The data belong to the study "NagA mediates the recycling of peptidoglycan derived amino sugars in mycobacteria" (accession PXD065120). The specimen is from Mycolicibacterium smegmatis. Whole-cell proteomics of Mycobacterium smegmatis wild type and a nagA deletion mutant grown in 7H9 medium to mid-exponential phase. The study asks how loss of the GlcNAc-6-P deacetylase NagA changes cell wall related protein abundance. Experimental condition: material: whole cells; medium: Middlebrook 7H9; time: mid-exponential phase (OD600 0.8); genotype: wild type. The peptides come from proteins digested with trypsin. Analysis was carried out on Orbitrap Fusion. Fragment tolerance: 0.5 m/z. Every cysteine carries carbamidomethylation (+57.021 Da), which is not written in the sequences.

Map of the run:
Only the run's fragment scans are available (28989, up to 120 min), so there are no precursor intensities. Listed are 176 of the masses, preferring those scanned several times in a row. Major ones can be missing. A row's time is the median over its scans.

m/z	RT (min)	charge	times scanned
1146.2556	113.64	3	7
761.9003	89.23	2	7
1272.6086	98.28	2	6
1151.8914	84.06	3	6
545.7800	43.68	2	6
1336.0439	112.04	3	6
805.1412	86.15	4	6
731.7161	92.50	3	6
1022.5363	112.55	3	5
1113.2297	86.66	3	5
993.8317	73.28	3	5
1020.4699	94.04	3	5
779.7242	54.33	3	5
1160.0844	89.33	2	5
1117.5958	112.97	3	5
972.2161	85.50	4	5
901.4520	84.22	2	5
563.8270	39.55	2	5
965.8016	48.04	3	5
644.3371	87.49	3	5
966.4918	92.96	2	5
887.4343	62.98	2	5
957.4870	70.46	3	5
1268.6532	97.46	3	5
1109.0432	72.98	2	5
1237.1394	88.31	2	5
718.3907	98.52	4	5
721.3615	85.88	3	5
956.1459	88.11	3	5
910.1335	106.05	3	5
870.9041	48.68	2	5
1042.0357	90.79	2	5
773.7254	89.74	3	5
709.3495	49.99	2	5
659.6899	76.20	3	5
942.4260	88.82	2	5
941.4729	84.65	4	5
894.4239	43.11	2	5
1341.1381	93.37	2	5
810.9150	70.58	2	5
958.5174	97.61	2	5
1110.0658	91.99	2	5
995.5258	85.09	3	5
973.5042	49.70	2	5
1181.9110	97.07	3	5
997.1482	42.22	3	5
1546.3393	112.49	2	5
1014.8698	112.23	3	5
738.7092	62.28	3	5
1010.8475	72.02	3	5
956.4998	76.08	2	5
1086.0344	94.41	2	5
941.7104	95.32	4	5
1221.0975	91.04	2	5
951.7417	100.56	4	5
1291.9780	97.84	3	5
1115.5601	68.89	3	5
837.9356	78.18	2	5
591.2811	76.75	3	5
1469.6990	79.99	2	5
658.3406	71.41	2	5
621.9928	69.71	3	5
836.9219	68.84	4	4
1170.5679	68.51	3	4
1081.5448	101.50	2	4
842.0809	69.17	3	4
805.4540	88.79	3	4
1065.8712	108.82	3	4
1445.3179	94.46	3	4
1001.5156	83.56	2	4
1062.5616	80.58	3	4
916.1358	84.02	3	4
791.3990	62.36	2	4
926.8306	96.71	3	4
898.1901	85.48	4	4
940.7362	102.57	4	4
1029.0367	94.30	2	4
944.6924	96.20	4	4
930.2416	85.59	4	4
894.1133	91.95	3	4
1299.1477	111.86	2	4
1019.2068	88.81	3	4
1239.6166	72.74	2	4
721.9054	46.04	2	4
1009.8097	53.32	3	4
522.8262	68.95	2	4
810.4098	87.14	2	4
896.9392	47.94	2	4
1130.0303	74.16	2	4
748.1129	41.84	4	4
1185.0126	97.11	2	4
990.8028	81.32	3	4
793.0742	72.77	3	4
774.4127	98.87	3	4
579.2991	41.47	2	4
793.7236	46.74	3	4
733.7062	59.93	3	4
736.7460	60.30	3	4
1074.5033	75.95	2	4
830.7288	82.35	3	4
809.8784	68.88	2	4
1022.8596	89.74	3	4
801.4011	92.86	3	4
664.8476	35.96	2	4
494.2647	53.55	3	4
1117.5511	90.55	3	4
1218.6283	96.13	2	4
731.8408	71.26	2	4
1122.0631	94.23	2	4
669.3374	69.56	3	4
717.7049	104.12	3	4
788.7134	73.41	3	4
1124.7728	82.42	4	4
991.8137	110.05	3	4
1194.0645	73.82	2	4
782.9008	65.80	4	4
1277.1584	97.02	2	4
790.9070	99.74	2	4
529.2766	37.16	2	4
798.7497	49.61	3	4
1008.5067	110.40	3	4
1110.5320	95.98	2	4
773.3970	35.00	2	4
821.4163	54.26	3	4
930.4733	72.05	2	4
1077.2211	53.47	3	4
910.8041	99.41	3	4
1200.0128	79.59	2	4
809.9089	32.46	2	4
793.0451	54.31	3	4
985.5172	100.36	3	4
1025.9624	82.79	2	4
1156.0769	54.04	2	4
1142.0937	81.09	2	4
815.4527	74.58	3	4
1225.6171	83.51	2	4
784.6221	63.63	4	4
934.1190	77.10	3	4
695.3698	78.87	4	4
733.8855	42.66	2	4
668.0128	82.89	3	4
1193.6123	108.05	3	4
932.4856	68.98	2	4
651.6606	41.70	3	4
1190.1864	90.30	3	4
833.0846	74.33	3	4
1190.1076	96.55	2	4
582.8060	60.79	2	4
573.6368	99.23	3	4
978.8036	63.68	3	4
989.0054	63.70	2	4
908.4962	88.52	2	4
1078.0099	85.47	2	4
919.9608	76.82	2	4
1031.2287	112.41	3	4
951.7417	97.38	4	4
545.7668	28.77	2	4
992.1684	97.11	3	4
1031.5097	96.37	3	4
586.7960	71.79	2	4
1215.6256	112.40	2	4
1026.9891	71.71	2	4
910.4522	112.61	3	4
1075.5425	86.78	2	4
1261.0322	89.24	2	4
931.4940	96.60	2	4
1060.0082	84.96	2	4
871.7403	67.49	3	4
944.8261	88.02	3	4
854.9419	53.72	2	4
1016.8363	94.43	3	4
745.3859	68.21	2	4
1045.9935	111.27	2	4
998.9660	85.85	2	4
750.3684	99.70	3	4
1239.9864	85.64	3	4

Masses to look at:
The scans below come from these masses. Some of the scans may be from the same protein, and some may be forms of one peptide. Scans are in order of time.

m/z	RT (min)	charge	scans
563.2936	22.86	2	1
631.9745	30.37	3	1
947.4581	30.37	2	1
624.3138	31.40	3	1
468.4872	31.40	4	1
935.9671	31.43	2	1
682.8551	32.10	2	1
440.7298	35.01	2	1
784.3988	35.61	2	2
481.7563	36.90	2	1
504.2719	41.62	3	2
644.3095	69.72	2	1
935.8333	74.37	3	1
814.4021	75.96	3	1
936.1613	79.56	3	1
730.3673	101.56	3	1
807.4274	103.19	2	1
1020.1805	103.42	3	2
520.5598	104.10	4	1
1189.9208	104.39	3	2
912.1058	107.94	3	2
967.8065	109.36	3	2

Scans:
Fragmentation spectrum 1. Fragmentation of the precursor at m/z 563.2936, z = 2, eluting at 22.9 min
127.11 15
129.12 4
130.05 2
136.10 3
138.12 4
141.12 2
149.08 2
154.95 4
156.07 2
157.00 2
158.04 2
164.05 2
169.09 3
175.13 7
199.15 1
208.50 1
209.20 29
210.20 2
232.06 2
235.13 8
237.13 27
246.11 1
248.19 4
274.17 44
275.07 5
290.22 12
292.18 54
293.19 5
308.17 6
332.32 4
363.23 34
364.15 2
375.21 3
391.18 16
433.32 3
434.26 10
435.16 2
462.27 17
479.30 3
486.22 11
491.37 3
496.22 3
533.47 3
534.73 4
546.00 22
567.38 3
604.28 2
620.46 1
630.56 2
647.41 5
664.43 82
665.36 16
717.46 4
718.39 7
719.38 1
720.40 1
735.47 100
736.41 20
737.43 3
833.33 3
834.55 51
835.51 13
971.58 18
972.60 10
Peak assignments: 127.11: a2+, 136.10: Imm-Y, 138.12: b2-NH3+, 175.13: y1+, 274.17: b3-H2O+, 292.18: b3+, 363.23: a4+, 391.18: b4+, 434.26: a5+, 462.27: b5+, 479.30: y4-NH3+, 486.22: y9++, 496.22: y4+, 567.38: y5+, 647.41: y6-NH3+, 664.43: y6+, 665.36: y6+ M+1, 717.46: y7-H2O+, 718.39: y7-NH3+, 719.38: y7-NH3+ M+1, 735.47: y7+, 736.41: y7+ M+1, 834.55: y8+, 835.51: y8+ M+1, 971.58: y9+, 972.60: y9+ M+1
Ranked matches:
* GPHVAPAYTGR | 0.99

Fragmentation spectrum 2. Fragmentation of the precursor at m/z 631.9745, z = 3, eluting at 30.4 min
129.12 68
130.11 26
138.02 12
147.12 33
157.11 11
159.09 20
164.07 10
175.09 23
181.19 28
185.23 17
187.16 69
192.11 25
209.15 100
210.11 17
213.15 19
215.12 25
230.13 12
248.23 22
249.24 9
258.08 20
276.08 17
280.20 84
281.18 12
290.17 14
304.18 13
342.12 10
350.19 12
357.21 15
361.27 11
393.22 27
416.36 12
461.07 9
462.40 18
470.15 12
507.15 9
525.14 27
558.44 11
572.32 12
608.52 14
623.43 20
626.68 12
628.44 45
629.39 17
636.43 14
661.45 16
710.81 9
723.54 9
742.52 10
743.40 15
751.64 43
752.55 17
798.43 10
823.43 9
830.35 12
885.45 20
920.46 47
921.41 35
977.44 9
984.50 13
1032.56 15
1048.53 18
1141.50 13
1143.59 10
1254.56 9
Peak assignments: 129.12: y1-H2O+, 147.12: y1+, 181.19: y3++ or a2+, 209.15: b2+, 230.13: y2-H2O+, 248.23: y2+, 280.20: b3+, 361.27: y3+, 393.22: b4+, 608.52: b11-H2O++ or y16+++, 636.43: y11-H2O++, 661.45: y6+, 742.52: y13-H2O++, 751.64: y13++, 798.43: y7+, 885.45: y8+, 1032.56: y9+, 1143.59: y10-NH3+
Ranked matches:
* AHALPDEQFSHDGQITK | 0.99

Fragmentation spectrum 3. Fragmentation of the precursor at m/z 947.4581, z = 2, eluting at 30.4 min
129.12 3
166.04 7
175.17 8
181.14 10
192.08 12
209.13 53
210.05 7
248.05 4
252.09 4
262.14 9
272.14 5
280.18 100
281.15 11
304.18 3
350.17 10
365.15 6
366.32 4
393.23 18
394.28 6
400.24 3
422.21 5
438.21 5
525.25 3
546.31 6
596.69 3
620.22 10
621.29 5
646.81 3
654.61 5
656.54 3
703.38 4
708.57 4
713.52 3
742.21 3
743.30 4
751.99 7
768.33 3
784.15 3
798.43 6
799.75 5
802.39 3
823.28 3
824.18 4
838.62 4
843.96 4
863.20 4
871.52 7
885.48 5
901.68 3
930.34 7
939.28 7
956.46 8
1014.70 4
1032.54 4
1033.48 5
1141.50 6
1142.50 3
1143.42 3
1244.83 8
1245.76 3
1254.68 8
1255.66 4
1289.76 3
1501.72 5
Same neutral mass as scan 2, in a different charge state and at about the same time. The peaks in common include scan 2's b2+, b3+, b4+, y2+, y7+, y8+ and y9+.
Peak assignments: 129.12: y1-H2O+, 181.14: a2+, 192.08: b2-NH3+, 209.13: b2+, 248.05: y2+, 252.09: a3+, 262.14: b3-H2O+, 280.18: b3+, 365.15: a4+, 393.23: b4+, 394.28: b4+ M+1, 546.31: y5+, 798.43: y7+, 885.48: y8+, 1032.54: y9+, 1289.76: y11+, 1501.72: y13+
Ranked matches:
* AHALPDEQFSHDGQITK | 0.99

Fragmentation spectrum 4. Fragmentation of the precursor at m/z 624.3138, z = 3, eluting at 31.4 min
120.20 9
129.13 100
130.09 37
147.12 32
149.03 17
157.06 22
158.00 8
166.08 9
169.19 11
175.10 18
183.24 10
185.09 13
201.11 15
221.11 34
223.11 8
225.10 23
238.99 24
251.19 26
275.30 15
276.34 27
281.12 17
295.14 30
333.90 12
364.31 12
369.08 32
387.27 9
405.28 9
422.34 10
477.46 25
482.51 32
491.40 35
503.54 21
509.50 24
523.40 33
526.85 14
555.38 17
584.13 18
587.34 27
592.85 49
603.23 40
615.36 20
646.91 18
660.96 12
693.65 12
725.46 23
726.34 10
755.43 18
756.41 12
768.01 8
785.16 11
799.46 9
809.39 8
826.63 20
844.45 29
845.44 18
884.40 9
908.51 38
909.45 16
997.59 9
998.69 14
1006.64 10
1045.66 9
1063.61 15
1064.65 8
Peak assignments: 120.20: Imm-F, 129.13: y1-H2O+, 147.12: y1+, 275.30: y2+, 276.34: y4++ or a2+, 422.34: y3+, 482.51: y8++, 523.40: b9++, 587.34: b11++, 660.96: b12++, 725.46: b13++, 755.43: y6+, 756.41: y6+ M+1, 826.63: y7+, 908.51: b8+, 909.45: b8+ M+1, 1045.66: b9+
Ranked matches:
* M(ox)RVYVGADHAGFEFKK | 0.99

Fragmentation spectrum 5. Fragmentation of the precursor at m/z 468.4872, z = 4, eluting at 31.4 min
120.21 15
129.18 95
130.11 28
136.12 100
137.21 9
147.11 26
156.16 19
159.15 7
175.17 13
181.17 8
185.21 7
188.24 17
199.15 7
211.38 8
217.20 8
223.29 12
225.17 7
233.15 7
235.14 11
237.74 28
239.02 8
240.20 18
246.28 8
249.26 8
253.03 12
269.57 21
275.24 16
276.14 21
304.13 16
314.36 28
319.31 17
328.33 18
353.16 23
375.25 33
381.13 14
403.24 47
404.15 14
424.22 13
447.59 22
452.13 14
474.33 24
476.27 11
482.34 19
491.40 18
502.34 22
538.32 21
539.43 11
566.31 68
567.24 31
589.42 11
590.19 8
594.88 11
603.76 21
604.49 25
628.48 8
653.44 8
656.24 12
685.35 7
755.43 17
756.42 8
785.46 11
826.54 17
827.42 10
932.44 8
The same neutral mass as scan 4, at another charge and at about the same time. The peaks in common include scan 4's y1+, y2+, y6+, y7+ and y8++.
Peak assignments: 129.18: y1-H2O+, 136.12: Imm-Y, 147.11: y1+, 275.24: y2+, 276.14: a2+ or y4++, 304.13: b2+, 375.25: a3+, 403.24: b3+, 404.15: b3+ M+1, 482.34: y8++, 566.31: b4+, 567.24: b4+ M+1, 603.76: y11++, 653.44: y12++, 755.43: y6+, 756.42: y6+ M+1, 826.54: y7+, 827.42: y7+ M+1
Ranked matches:
* M(ox)RVYVGADHAGFEFKK | 0.99

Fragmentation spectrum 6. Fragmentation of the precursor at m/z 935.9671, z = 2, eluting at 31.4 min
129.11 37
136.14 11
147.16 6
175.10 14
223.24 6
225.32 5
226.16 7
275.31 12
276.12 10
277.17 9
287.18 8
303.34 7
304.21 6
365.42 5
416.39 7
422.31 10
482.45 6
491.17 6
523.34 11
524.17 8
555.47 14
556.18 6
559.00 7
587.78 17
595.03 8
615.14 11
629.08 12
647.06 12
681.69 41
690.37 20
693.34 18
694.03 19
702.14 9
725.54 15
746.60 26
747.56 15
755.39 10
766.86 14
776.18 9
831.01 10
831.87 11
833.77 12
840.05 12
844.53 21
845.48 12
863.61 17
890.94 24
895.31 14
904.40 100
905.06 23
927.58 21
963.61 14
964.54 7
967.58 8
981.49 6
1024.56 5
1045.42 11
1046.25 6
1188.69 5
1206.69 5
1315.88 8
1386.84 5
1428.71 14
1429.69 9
The same neutral mass as scan 5, at another charge and at about the same time. The peaks in common include scan 5's y1+, y2+, y6+ and y8++.
Peak assignments: 129.11: y1-H2O+, 136.14: Imm-Y, 147.16: y1+, 275.31: y2+, 287.18: b2-NH3+, 422.31: y3+, 482.45: y8++, 523.34: b9++, 559.00: b10++, 595.03: y11-H2O++, 725.54: b13++, 755.39: y6+, 963.61: y8+, 964.54: y8+ M+1, 1045.42: b9+, 1046.25: b9+ M+1, 1188.69: y11-H2O+, 1206.69: y11+
Ranked matches:
* M(ox)RVYVGADHAGFEFKK | 0.99

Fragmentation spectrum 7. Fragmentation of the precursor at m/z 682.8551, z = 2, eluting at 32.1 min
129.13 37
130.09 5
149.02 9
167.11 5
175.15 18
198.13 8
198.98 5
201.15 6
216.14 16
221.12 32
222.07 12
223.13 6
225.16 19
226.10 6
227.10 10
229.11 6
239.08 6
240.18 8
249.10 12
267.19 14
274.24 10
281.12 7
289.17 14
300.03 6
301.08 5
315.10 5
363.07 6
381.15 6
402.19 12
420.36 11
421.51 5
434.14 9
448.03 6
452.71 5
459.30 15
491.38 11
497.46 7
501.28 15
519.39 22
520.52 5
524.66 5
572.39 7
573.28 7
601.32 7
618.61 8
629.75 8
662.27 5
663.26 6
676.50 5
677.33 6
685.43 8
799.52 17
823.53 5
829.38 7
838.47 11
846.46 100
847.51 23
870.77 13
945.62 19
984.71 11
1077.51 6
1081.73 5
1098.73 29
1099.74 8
Peak assignments: 175.15: y1+, 239.08: a2+, 249.10: b2-H2O+, 267.19: b2+, 289.17: y3+, 381.15: b3+, 402.19: y4+, 459.30: y5+, 572.39: y6+, 618.61: y12++, 662.27: b6-H2O+, 663.26: b6-NH3+, 685.43: y7+, 799.52: y8+, 984.71: y10+, 1098.73: y11+, 1099.74: y11+ M+1
Ranked matches:
* EHNNANLIGIGGR | 0.99

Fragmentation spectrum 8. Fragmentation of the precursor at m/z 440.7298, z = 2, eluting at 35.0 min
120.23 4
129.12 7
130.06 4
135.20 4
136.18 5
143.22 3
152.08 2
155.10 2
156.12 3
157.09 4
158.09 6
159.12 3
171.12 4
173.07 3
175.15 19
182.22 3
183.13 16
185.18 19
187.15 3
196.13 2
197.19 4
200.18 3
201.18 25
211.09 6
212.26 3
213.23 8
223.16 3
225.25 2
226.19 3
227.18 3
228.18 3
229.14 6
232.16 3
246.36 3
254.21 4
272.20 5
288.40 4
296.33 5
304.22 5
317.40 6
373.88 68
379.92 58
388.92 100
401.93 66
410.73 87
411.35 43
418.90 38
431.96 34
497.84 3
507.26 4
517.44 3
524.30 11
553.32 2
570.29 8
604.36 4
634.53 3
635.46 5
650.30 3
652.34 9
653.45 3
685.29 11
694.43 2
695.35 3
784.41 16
Peak assignments: 136.18: Imm-Y, 157.09: y1-H2O+, 158.09: y1-NH3+, 173.07: a2+, 175.15: y1+, 183.13: b2-H2O+, 201.18: b2+, 431.96: prec-H2O++, 517.44: y4+
Ranked matches:
* TVYDNIR | 0.55
* ATYLDAAR | 0.10

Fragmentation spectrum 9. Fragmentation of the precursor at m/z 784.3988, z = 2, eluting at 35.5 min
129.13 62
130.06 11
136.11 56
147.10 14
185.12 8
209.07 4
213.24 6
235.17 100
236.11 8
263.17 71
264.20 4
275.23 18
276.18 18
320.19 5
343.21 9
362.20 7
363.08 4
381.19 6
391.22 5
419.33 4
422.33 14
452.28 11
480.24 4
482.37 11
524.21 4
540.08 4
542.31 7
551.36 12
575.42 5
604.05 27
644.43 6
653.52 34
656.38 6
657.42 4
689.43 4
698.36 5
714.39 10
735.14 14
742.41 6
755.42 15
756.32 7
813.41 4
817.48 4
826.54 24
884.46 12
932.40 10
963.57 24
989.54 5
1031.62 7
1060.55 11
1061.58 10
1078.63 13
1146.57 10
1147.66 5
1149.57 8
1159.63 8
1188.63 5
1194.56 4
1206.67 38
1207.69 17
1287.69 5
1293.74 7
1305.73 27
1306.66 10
Relative to scan 4, this peptide measures about 303.14 Da lighter. Recurring here: scan 4's y1+, y2+, y3+, y6+, y7+ and y8++. Shifted by that mass: that scan's b9+ to 742.41 (b7+ here).
Peak assignments: 129.13: y1-H2O+, 136.11: Imm-Y, 147.10: y1+, 235.17: a2+, 263.17: b2+, 275.23: y2+, 362.20: b3+, 391.22: a4+, 419.33: b4+, 422.33: y3+, 482.37: y8++, 551.36: y4+, 575.42: y10++, 604.05: y11++, 653.52: y12++, 698.36: y5+, 714.39: a7+, 735.14: y13++, 742.41: b7+, 755.42: y6+, 756.32: y6+ M+1, 813.41: b8+, 826.54: y7+, 963.57: y8+, 989.54: a10+, 1060.55: y9-H2O+, 1078.63: y9+, 1146.57: b11+, 1147.66: b11+ M+1, 1149.57: y10+, 1188.63: y11-H2O+, 1206.67: y11+, 1207.69: y11+ M+1, 1287.69: y12-H2O+, 1293.74: b12+, 1305.73: y12+, 1306.66: y12+ M+1
Ranked matches:
* VYVGADHAGFEFKK | 0.99

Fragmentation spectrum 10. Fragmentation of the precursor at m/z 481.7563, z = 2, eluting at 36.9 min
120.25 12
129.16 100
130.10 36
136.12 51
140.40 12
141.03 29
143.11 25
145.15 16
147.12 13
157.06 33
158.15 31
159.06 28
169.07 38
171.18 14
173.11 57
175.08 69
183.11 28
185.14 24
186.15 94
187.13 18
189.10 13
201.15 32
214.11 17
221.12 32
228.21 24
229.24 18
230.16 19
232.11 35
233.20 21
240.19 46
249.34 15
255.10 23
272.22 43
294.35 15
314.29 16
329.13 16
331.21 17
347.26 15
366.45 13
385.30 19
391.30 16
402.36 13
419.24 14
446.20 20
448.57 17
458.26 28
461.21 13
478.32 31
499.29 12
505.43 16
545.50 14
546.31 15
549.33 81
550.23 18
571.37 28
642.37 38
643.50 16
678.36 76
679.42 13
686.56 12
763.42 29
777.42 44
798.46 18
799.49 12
Peak assignments: 157.06: y1-H2O+, 169.07: b2-NH3+, 175.08: y1+, 186.15: b2+, 331.21: y3+, 446.20: y8++, 478.32: y4+, 549.33: y5+, 550.23: y5+ M+1, 678.36: y6+, 679.42: y6+ M+1, 777.42: y7+
Ranked matches:
* ANVEAFGVR | 0.99

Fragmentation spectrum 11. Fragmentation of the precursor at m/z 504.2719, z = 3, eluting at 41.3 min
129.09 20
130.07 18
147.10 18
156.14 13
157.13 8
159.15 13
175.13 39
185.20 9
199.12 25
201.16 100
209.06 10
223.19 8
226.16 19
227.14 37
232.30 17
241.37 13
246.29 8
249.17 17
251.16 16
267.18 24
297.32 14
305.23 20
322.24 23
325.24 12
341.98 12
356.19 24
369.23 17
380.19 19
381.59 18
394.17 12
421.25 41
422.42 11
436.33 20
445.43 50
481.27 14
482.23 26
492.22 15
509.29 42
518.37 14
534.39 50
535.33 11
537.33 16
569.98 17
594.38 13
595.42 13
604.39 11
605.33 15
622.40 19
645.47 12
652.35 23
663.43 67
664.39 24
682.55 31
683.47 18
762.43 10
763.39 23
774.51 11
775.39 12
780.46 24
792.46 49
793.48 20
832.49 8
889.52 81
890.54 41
Peak assignments: 175.13: y1+, 226.16: b2-NH3+, 305.23: y2-NH3+, 322.24: y2+, 421.25: y3+, 422.42: y3+ M+1, 445.43: y7++, 492.22: b4-NH3+, 509.29: b4+, 534.39: y4+, 535.33: y4+ M+1, 594.38: a5+, 604.39: b5-H2O+, 605.33: b5-NH3+, 622.40: b5+, 663.43: y5+, 664.39: y5+ M+1, 792.46: y6+, 793.48: y6+ M+1, 889.52: y7+, 890.54: y7+ M+1
Ranked matches:
* NKEHLPEELVFR | 0.99

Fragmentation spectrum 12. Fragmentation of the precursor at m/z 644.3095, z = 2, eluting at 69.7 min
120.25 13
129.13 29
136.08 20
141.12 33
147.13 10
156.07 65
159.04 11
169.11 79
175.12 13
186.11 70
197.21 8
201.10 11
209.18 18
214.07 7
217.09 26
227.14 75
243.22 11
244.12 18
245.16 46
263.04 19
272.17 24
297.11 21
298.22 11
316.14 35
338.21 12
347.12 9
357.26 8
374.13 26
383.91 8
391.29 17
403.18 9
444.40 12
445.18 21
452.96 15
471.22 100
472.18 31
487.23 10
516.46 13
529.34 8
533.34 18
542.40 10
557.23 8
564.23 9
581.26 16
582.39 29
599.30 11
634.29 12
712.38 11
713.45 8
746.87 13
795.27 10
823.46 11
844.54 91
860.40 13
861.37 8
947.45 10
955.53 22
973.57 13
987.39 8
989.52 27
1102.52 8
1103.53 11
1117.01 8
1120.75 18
Peak assignments: 156.07: y1+, 169.11: b2-NH3+, 186.11: b2+, 209.18: y2-H2O+, 227.14: y2+, 316.14: b3-NH3+, 374.13: y3+, 471.22: y4+, 472.18: y4+ M+1, 599.30: y5+, 712.38: y6+, 823.46: y7-NH3+, 955.53: y8+, 1102.52: y9+
Ranked matches:
* GQFDQLQPFAH | 0.99

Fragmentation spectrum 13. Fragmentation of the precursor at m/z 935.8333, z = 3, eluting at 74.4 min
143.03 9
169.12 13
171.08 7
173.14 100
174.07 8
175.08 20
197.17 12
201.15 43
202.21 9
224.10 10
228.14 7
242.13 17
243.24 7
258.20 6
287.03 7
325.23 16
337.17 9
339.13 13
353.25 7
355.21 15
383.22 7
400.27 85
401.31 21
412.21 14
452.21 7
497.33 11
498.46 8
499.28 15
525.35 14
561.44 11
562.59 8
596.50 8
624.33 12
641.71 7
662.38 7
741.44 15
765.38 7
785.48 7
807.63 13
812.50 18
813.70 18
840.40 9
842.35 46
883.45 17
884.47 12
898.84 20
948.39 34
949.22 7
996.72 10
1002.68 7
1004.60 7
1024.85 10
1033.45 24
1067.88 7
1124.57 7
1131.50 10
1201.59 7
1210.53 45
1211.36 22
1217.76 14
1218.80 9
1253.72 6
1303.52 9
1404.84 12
Peak assignments: 173.14: a2+, 175.08: y1+, 201.15: b2+, 228.14: y2-H2O+, 383.22: y4-NH3+, 400.27: y4+, 401.31: y4+ M+1, 499.28: y5+, 812.50: y8+, 842.35: y18++, 883.45: y9+, 884.47: y9+ M+1, 898.84: y19++, 948.39: y20++, 996.72: y10+, 1004.60: y21++, 1033.45: y22++ or b23++, 1210.53: y26++, 1253.72: y12+, 1303.52: y28++
Ranked matches:
* TVADPGSLGIVLGGSGNGEQIAANKVPGAR | 0.99

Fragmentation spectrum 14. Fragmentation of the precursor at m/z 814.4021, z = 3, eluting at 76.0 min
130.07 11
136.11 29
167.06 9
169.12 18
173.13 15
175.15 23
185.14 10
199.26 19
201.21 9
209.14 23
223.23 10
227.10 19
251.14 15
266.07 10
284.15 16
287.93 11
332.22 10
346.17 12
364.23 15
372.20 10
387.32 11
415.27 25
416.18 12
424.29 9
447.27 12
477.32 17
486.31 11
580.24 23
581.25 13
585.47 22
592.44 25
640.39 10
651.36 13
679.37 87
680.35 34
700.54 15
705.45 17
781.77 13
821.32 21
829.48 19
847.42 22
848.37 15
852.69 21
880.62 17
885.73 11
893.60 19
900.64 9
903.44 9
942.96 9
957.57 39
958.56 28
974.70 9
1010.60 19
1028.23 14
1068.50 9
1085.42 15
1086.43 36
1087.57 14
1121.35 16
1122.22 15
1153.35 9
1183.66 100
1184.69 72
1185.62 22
Peak assignments: 136.11: Imm-Y, 175.15: y1+, 209.14: b2+, 266.07: b3+, 387.32: y3+, 415.27: y7++ or b8-H2O++, 424.29: b8++ or a4+, 486.31: y4+, 580.24: b5+, 585.47: y5+, 592.44: y11++, 651.36: a6+, 679.37: b6+, 680.35: b6+ M+1, 700.54: y6+, 829.48: y7+, 847.42: b8+, 848.37: b8+ M+1, 900.64: y8+, 957.57: y9+, 958.56: y9+ M+1, 1010.60: b9+, 1028.23: b19++, 1086.43: y10+, 1087.57: y10+ M+1, 1183.66: y11+, 1184.69: y11+ M+1
Ranked matches:
* AHGWQVPAYTM(ox)PEGAEDVVVLR | 0.99

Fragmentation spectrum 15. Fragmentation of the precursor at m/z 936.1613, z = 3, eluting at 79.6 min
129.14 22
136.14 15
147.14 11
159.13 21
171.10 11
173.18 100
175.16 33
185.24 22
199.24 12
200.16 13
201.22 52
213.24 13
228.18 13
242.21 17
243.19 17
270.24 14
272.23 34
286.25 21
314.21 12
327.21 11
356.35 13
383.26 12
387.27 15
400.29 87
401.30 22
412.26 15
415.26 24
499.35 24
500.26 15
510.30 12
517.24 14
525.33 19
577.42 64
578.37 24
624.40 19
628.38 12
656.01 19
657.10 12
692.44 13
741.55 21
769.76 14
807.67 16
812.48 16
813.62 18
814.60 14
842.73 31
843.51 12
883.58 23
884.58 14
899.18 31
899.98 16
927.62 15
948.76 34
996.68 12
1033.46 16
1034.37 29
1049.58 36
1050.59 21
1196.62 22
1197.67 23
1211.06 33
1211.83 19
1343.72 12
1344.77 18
Relative to scan 13, the neutral mass is about 0.98 Da heavier. Recurring here: that scan's y4+, y5+, y8+, y9+, y10+, y18++, y19++ and y20++.
Peak assignments: 173.18: a2+, 175.16: y1+, 201.22: b2+, 228.18: y2-H2O+, 272.23: b3+, 286.25: y3-NH3+, 383.26: y4-NH3+, 387.27: b4+, 400.29: y4+, 401.30: y4+ M+1, 499.35: y5+, 628.38: b7+, 656.01: y13++, 741.55: y7+, 807.67: y26+++, 812.48: y8+, 842.73: y18++, 883.58: y9+, 884.58: y9+ M+1, 899.18: y19++, 948.76: y20++, 996.68: y10+, 1033.46: b23++ or y22++, 1211.06: y26++
Ranked matches:
* TVADPGSLGIVLGGSGN(deam)GEQIAANKVPGAR | 0.85
* TVADPGSLGIVLGGSGNGEQ(deam)IAANKVPGAR | 0.05

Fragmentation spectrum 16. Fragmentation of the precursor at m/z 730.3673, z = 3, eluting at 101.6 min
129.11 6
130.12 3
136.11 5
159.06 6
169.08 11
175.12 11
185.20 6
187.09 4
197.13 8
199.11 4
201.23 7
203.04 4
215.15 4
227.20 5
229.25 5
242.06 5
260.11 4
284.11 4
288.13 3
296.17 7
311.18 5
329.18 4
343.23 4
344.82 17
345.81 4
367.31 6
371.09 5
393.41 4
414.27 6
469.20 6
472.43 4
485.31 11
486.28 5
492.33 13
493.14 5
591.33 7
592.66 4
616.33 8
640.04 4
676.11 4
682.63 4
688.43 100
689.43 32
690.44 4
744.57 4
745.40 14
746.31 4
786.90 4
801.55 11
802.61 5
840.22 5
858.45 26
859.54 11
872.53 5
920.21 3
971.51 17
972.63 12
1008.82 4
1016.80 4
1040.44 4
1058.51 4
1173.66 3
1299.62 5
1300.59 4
Peak assignments: 175.12: y1+, 185.20: b2-H2O+, 197.13: y3++, 203.04: b2+, 344.82: y6++, 393.41: y3+, 469.20: b4+, 492.33: y4+, 493.14: y4+ M+1, 591.33: y5+, 688.43: y6+, 689.43: y6+ M+1, 745.40: b6+, 746.31: b6+ M+1, 801.55: y7+, 802.61: y7+ M+1, 858.45: b7+, 859.54: b7+ M+1, 872.53: y8+, 971.51: b8+, 972.63: b8+ M+1, 1040.44: b9-H2O+, 1058.51: b9+, 1173.66: b10+, 1299.62: b12-H2O+, 1300.59: b12-H2O+ M+1
Ranked matches:
* DSEHFELISDGSAIPVVAFR | 0.99

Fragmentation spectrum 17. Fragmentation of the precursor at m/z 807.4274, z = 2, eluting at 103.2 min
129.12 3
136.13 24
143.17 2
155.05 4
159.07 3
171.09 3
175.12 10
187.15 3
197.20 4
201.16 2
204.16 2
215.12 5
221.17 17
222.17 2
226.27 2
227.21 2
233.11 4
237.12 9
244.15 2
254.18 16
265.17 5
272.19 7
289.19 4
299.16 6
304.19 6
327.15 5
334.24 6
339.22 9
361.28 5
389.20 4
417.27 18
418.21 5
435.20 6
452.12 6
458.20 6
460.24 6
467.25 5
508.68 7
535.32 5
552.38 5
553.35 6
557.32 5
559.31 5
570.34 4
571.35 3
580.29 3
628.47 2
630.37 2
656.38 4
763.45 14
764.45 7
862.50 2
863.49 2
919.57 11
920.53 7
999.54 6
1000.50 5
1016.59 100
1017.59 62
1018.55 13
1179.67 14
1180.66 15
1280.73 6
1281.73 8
Peak assignments: 159.07: Imm-W, 175.12: y1+, 221.17: b2+, 334.24: b3+, 361.28: y2+, 417.27: b4-H2O+, 435.20: b4+, 559.31: y4+, 570.34: a5+, 580.29: b5-H2O+, 763.45: y6+, 764.45: y6+ M+1, 862.50: y7+, 919.57: y8+, 920.53: y8+ M+1, 999.54: y9-NH3+, 1016.59: y9+, 1017.59: y9+ M+1, 1179.67: y10+, 1280.73: y11+
Ranked matches:
* YGLTYPGVGFVVWR | 0.99

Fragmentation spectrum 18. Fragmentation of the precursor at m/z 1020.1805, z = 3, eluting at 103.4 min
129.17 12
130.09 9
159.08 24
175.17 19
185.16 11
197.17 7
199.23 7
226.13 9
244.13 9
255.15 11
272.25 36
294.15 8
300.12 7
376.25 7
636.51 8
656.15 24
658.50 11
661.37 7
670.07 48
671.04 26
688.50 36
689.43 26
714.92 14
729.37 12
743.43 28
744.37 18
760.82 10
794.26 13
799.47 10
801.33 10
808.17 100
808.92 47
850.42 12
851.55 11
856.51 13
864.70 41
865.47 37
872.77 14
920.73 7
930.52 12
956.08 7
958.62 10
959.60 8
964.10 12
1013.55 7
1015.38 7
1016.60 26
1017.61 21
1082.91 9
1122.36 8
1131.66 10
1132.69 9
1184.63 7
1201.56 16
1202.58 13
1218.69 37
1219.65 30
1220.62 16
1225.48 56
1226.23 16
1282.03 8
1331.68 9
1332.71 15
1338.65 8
Relative to scan 16, the neutral mass is about 869.44 Da heavier. Recurring here: that scan's y1+, y3++ and y6+. Moved by the same mass: that scan's b4+ to 1338.65 (b11+ here).
Peak assignments: 159.08: Imm-W, 175.17: y1+, 197.17: y3++, 272.25: a2+, 300.12: b2+, 376.25: y3-NH3+, 670.07: b11++, 688.50: y6+, 743.43: b12++, 808.17: b13++, 864.70: b14++, 959.60: y9+, 1016.60: y10+, 1017.61: y10+ M+1, 1131.66: y11+, 1132.69: y11+ M+1, 1184.63: b10-NH3+, 1201.56: b10+, 1202.58: b10+ M+1, 1218.69: y12+, 1219.65: y12+ M+1, 1331.68: y13+, 1338.65: b11+
Ranked matches:
* WLGDELRDSEHFELISDGSAIPVVAFR | 0.99

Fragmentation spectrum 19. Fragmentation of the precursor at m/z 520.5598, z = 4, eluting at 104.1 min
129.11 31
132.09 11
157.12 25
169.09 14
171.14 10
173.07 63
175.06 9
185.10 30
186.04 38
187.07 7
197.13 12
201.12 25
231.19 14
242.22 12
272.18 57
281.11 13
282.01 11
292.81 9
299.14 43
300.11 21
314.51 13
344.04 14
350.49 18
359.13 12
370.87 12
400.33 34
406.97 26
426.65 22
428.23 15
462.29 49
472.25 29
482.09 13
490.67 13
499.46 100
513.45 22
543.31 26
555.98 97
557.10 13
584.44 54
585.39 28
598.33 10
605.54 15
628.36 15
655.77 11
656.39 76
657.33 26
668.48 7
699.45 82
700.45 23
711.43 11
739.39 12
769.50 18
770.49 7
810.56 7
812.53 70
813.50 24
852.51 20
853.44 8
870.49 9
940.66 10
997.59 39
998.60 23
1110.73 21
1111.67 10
Peak assignments: 175.06: y1+, 185.10: b2+, 272.18: y2+, 292.81: y5++, 350.49: y6++, 400.33: y3+, 406.97: y7++, 428.23: b4+, 499.46: y9++, 513.45: y4+, 543.31: b5+, 555.98: y10++, 584.44: y5+, 605.54: y11++, 628.36: a6+, 656.39: b6+, 657.33: b6+ M+1, 699.45: y6+, 700.45: y6+ M+1, 769.50: b7+, 770.49: b7+ M+1, 812.53: y7+, 813.50: y7+ M+1, 852.51: b8-H2O+, 853.44: b8-H2O+ M+1, 870.49: b8+, 940.66: y8+, 997.59: y9+, 998.60: y9+ M+1, 1110.73: y10+, 1111.67: y10+ M+1
Ranked matches:
* ALKDDIITVLGQLDALKPR | 0.99

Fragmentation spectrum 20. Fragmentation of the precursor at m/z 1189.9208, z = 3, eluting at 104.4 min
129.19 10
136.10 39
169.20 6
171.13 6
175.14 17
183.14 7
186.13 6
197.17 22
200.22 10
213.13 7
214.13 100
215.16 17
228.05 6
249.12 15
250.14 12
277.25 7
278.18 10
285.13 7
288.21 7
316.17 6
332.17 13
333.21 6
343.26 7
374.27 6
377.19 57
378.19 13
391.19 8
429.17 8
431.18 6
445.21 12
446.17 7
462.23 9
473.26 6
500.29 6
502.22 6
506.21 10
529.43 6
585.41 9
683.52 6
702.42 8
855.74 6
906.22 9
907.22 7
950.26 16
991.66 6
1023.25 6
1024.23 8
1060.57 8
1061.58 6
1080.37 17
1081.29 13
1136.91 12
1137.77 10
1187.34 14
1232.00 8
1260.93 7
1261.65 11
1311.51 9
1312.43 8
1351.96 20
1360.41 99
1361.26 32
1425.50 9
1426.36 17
Peak assignments: 136.10: Imm-Y, 175.14: y1+, 186.13: a2+, 197.17: b2-NH3+, 214.13: b2+, 288.21: y2+, 377.19: b3+, 378.19: b3+ M+1, 462.23: a4+, 473.26: b4-NH3+, 502.22: y7++, 529.43: b5-H2O+, 702.42: b7-NH3+, 906.22: y15++, 1023.25: y17++, 1060.57: y8+, 1061.58: y8+ M+1, 1080.37: y18++, 1136.91: y19++, 1187.34: y20++, 1260.93: y21++, 1311.51: y22++, 1425.50: y24++
Ranked matches:
* VNYLGGDMPTFTLNFSRPGNQVVGQYYNFLR | 0.90

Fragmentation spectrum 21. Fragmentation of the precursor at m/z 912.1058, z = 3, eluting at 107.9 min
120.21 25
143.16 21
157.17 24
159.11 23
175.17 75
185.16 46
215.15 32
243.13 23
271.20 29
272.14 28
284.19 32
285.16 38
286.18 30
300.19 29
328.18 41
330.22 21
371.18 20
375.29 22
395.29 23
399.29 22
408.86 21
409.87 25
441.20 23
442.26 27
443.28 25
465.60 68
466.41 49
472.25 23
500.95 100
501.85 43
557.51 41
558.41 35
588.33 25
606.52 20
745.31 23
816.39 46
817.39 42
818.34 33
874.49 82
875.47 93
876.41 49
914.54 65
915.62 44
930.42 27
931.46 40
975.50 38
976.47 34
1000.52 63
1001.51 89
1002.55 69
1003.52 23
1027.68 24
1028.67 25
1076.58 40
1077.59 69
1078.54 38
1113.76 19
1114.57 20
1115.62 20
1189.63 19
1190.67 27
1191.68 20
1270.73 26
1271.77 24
Peak assignments: 120.21: Imm-F, 143.16: b2++, 157.17: y1-H2O+, 159.11: Imm-W, 175.17: y1+, 285.16: b2+, 375.29: y3+, 408.86: b7++, 465.60: b8++, 500.95: b9++, 557.51: b10++, 588.33: a5+, 745.31: b6+, 816.39: b7+, 874.49: y7+, 975.50: y8+, 1000.52: b9+, 1076.58: y9+, 1189.63: y10+
Ranked matches:
* M(ox)HTTEEALAIVDAFLTTPWSEAER | 0.99

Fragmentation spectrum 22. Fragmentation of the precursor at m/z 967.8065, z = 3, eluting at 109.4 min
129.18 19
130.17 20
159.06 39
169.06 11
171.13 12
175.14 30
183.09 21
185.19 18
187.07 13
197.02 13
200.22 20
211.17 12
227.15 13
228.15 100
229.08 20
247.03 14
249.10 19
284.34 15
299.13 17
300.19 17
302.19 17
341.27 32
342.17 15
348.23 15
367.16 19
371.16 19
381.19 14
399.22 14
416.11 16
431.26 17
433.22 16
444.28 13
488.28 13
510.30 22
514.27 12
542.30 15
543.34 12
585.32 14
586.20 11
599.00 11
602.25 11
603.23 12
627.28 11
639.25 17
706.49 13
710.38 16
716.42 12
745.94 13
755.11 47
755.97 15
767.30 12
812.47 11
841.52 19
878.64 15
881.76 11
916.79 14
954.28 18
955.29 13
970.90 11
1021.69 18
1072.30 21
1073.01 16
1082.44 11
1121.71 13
Peak assignments: 129.18: y1-H2O+, 159.06: Imm-W, 200.22: a2+, 211.17: b2-NH3+, 228.15: b2+, 341.27: b3+, 510.30: y4+, 639.25: y5+, 706.49: y12++, 710.38: y6+, 745.94: b13++ or y13-H2O++, 755.11: y13++, 812.47: y14++, 841.52: y7+, 970.90: y16++, 1021.69: y17++, 1072.30: y18++, 1082.44: y9+, 1121.71: y19++
Ranked matches:
* LNLATFVTTWMDPEAEKLMAETFDK | 0.99

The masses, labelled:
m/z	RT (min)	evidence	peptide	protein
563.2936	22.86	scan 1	GPHVAPAYTGR	gadB
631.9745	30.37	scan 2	AHALPDEQFSHDGQITK	cobL
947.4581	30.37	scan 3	AHALPDEQFSHDGQITK	cobL
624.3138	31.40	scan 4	M(ox)RVYVGADHAGFEFKK	Ribose-5-phosphate isomerase B (I7FQK1)
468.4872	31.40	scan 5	M(ox)RVYVGADHAGFEFKK	Ribose-5-phosphate isomerase B (I7FQK1)
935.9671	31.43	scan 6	M(ox)RVYVGADHAGFEFKK	Ribose-5-phosphate isomerase B (I7FQK1)
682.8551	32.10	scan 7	EHNNANLIGIGGR	Ribose-5-phosphate isomerase B (I7FQK1)
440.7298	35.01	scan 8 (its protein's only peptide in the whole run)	TVYDNIR (uncertain)	Cation-transporting ATPase Pma1 (A0QZ77), if the peptide is right (rests on one peptide)
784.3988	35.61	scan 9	VYVGADHAGFEFKK	Ribose-5-phosphate isomerase B (I7FQK1)
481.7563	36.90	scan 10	ANVEAFGVR	cobL
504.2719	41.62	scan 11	NKEHLPEELVFR	gadB
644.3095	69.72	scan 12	GQFDQLQPFAH	gadB
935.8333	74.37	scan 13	TVADPGSLGIVLGGSGNGEQIAANKVPGAR	Ribose-5-phosphate isomerase B (I7FQK1)
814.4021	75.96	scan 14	AHGWQVPAYTM(ox)PEGAEDVVVLR	gadB
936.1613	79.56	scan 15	TVADPGSLGIVLGGSGN(deam)GEQIAANKVPGAR (site uncertain)	Ribose-5-phosphate isomerase B (I7FQK1)
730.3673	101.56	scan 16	DSEHFELISDGSAIPVVAFR	gadB
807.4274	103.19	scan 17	YGLTYPGVGFVVWR	gadB
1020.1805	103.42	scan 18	WLGDELRDSEHFELISDGSAIPVVAFR	gadB
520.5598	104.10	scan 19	ALKDDIITVLGQLDALKPR	gadB
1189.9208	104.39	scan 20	VNYLGGDMPTFTLNFSRPGNQVVGQYYNFLR	gadB
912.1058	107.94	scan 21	M(ox)HTTEEALAIVDAFLTTPWSEAER	Ribose-5-phosphate isomerase B (I7FQK1)
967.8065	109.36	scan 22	LNLATFVTTWMDPEAEKLMAETFDK	gadB

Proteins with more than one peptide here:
- Scans 1, 11, 12, 14, 16, 17, 18, 19, 20 and 22: 10 peptides of Glutamate decarboxylase (gadB, I7G5Y1). These scans cover residues 16-26, 63-87, 284-340, 359-385, 403-424 and 438-467 of its 467 residues.
- Scans 2, 3 and 10: 2 peptides of Precorrin-6Y C5,15-methyltransferase CobL (cobL, I7GAR4). These scans cover residues 213-229 and 286-294 of its 394 residues.
- Scans 4, 5, 6, 7, 9, 13, 15 and 21: 5 peptides of Ribose-5-phosphate isomerase B (MSMEI_4566, I7FQK1). These scans cover residues 1-16, 54-83 and 98-134 of its 159 residues.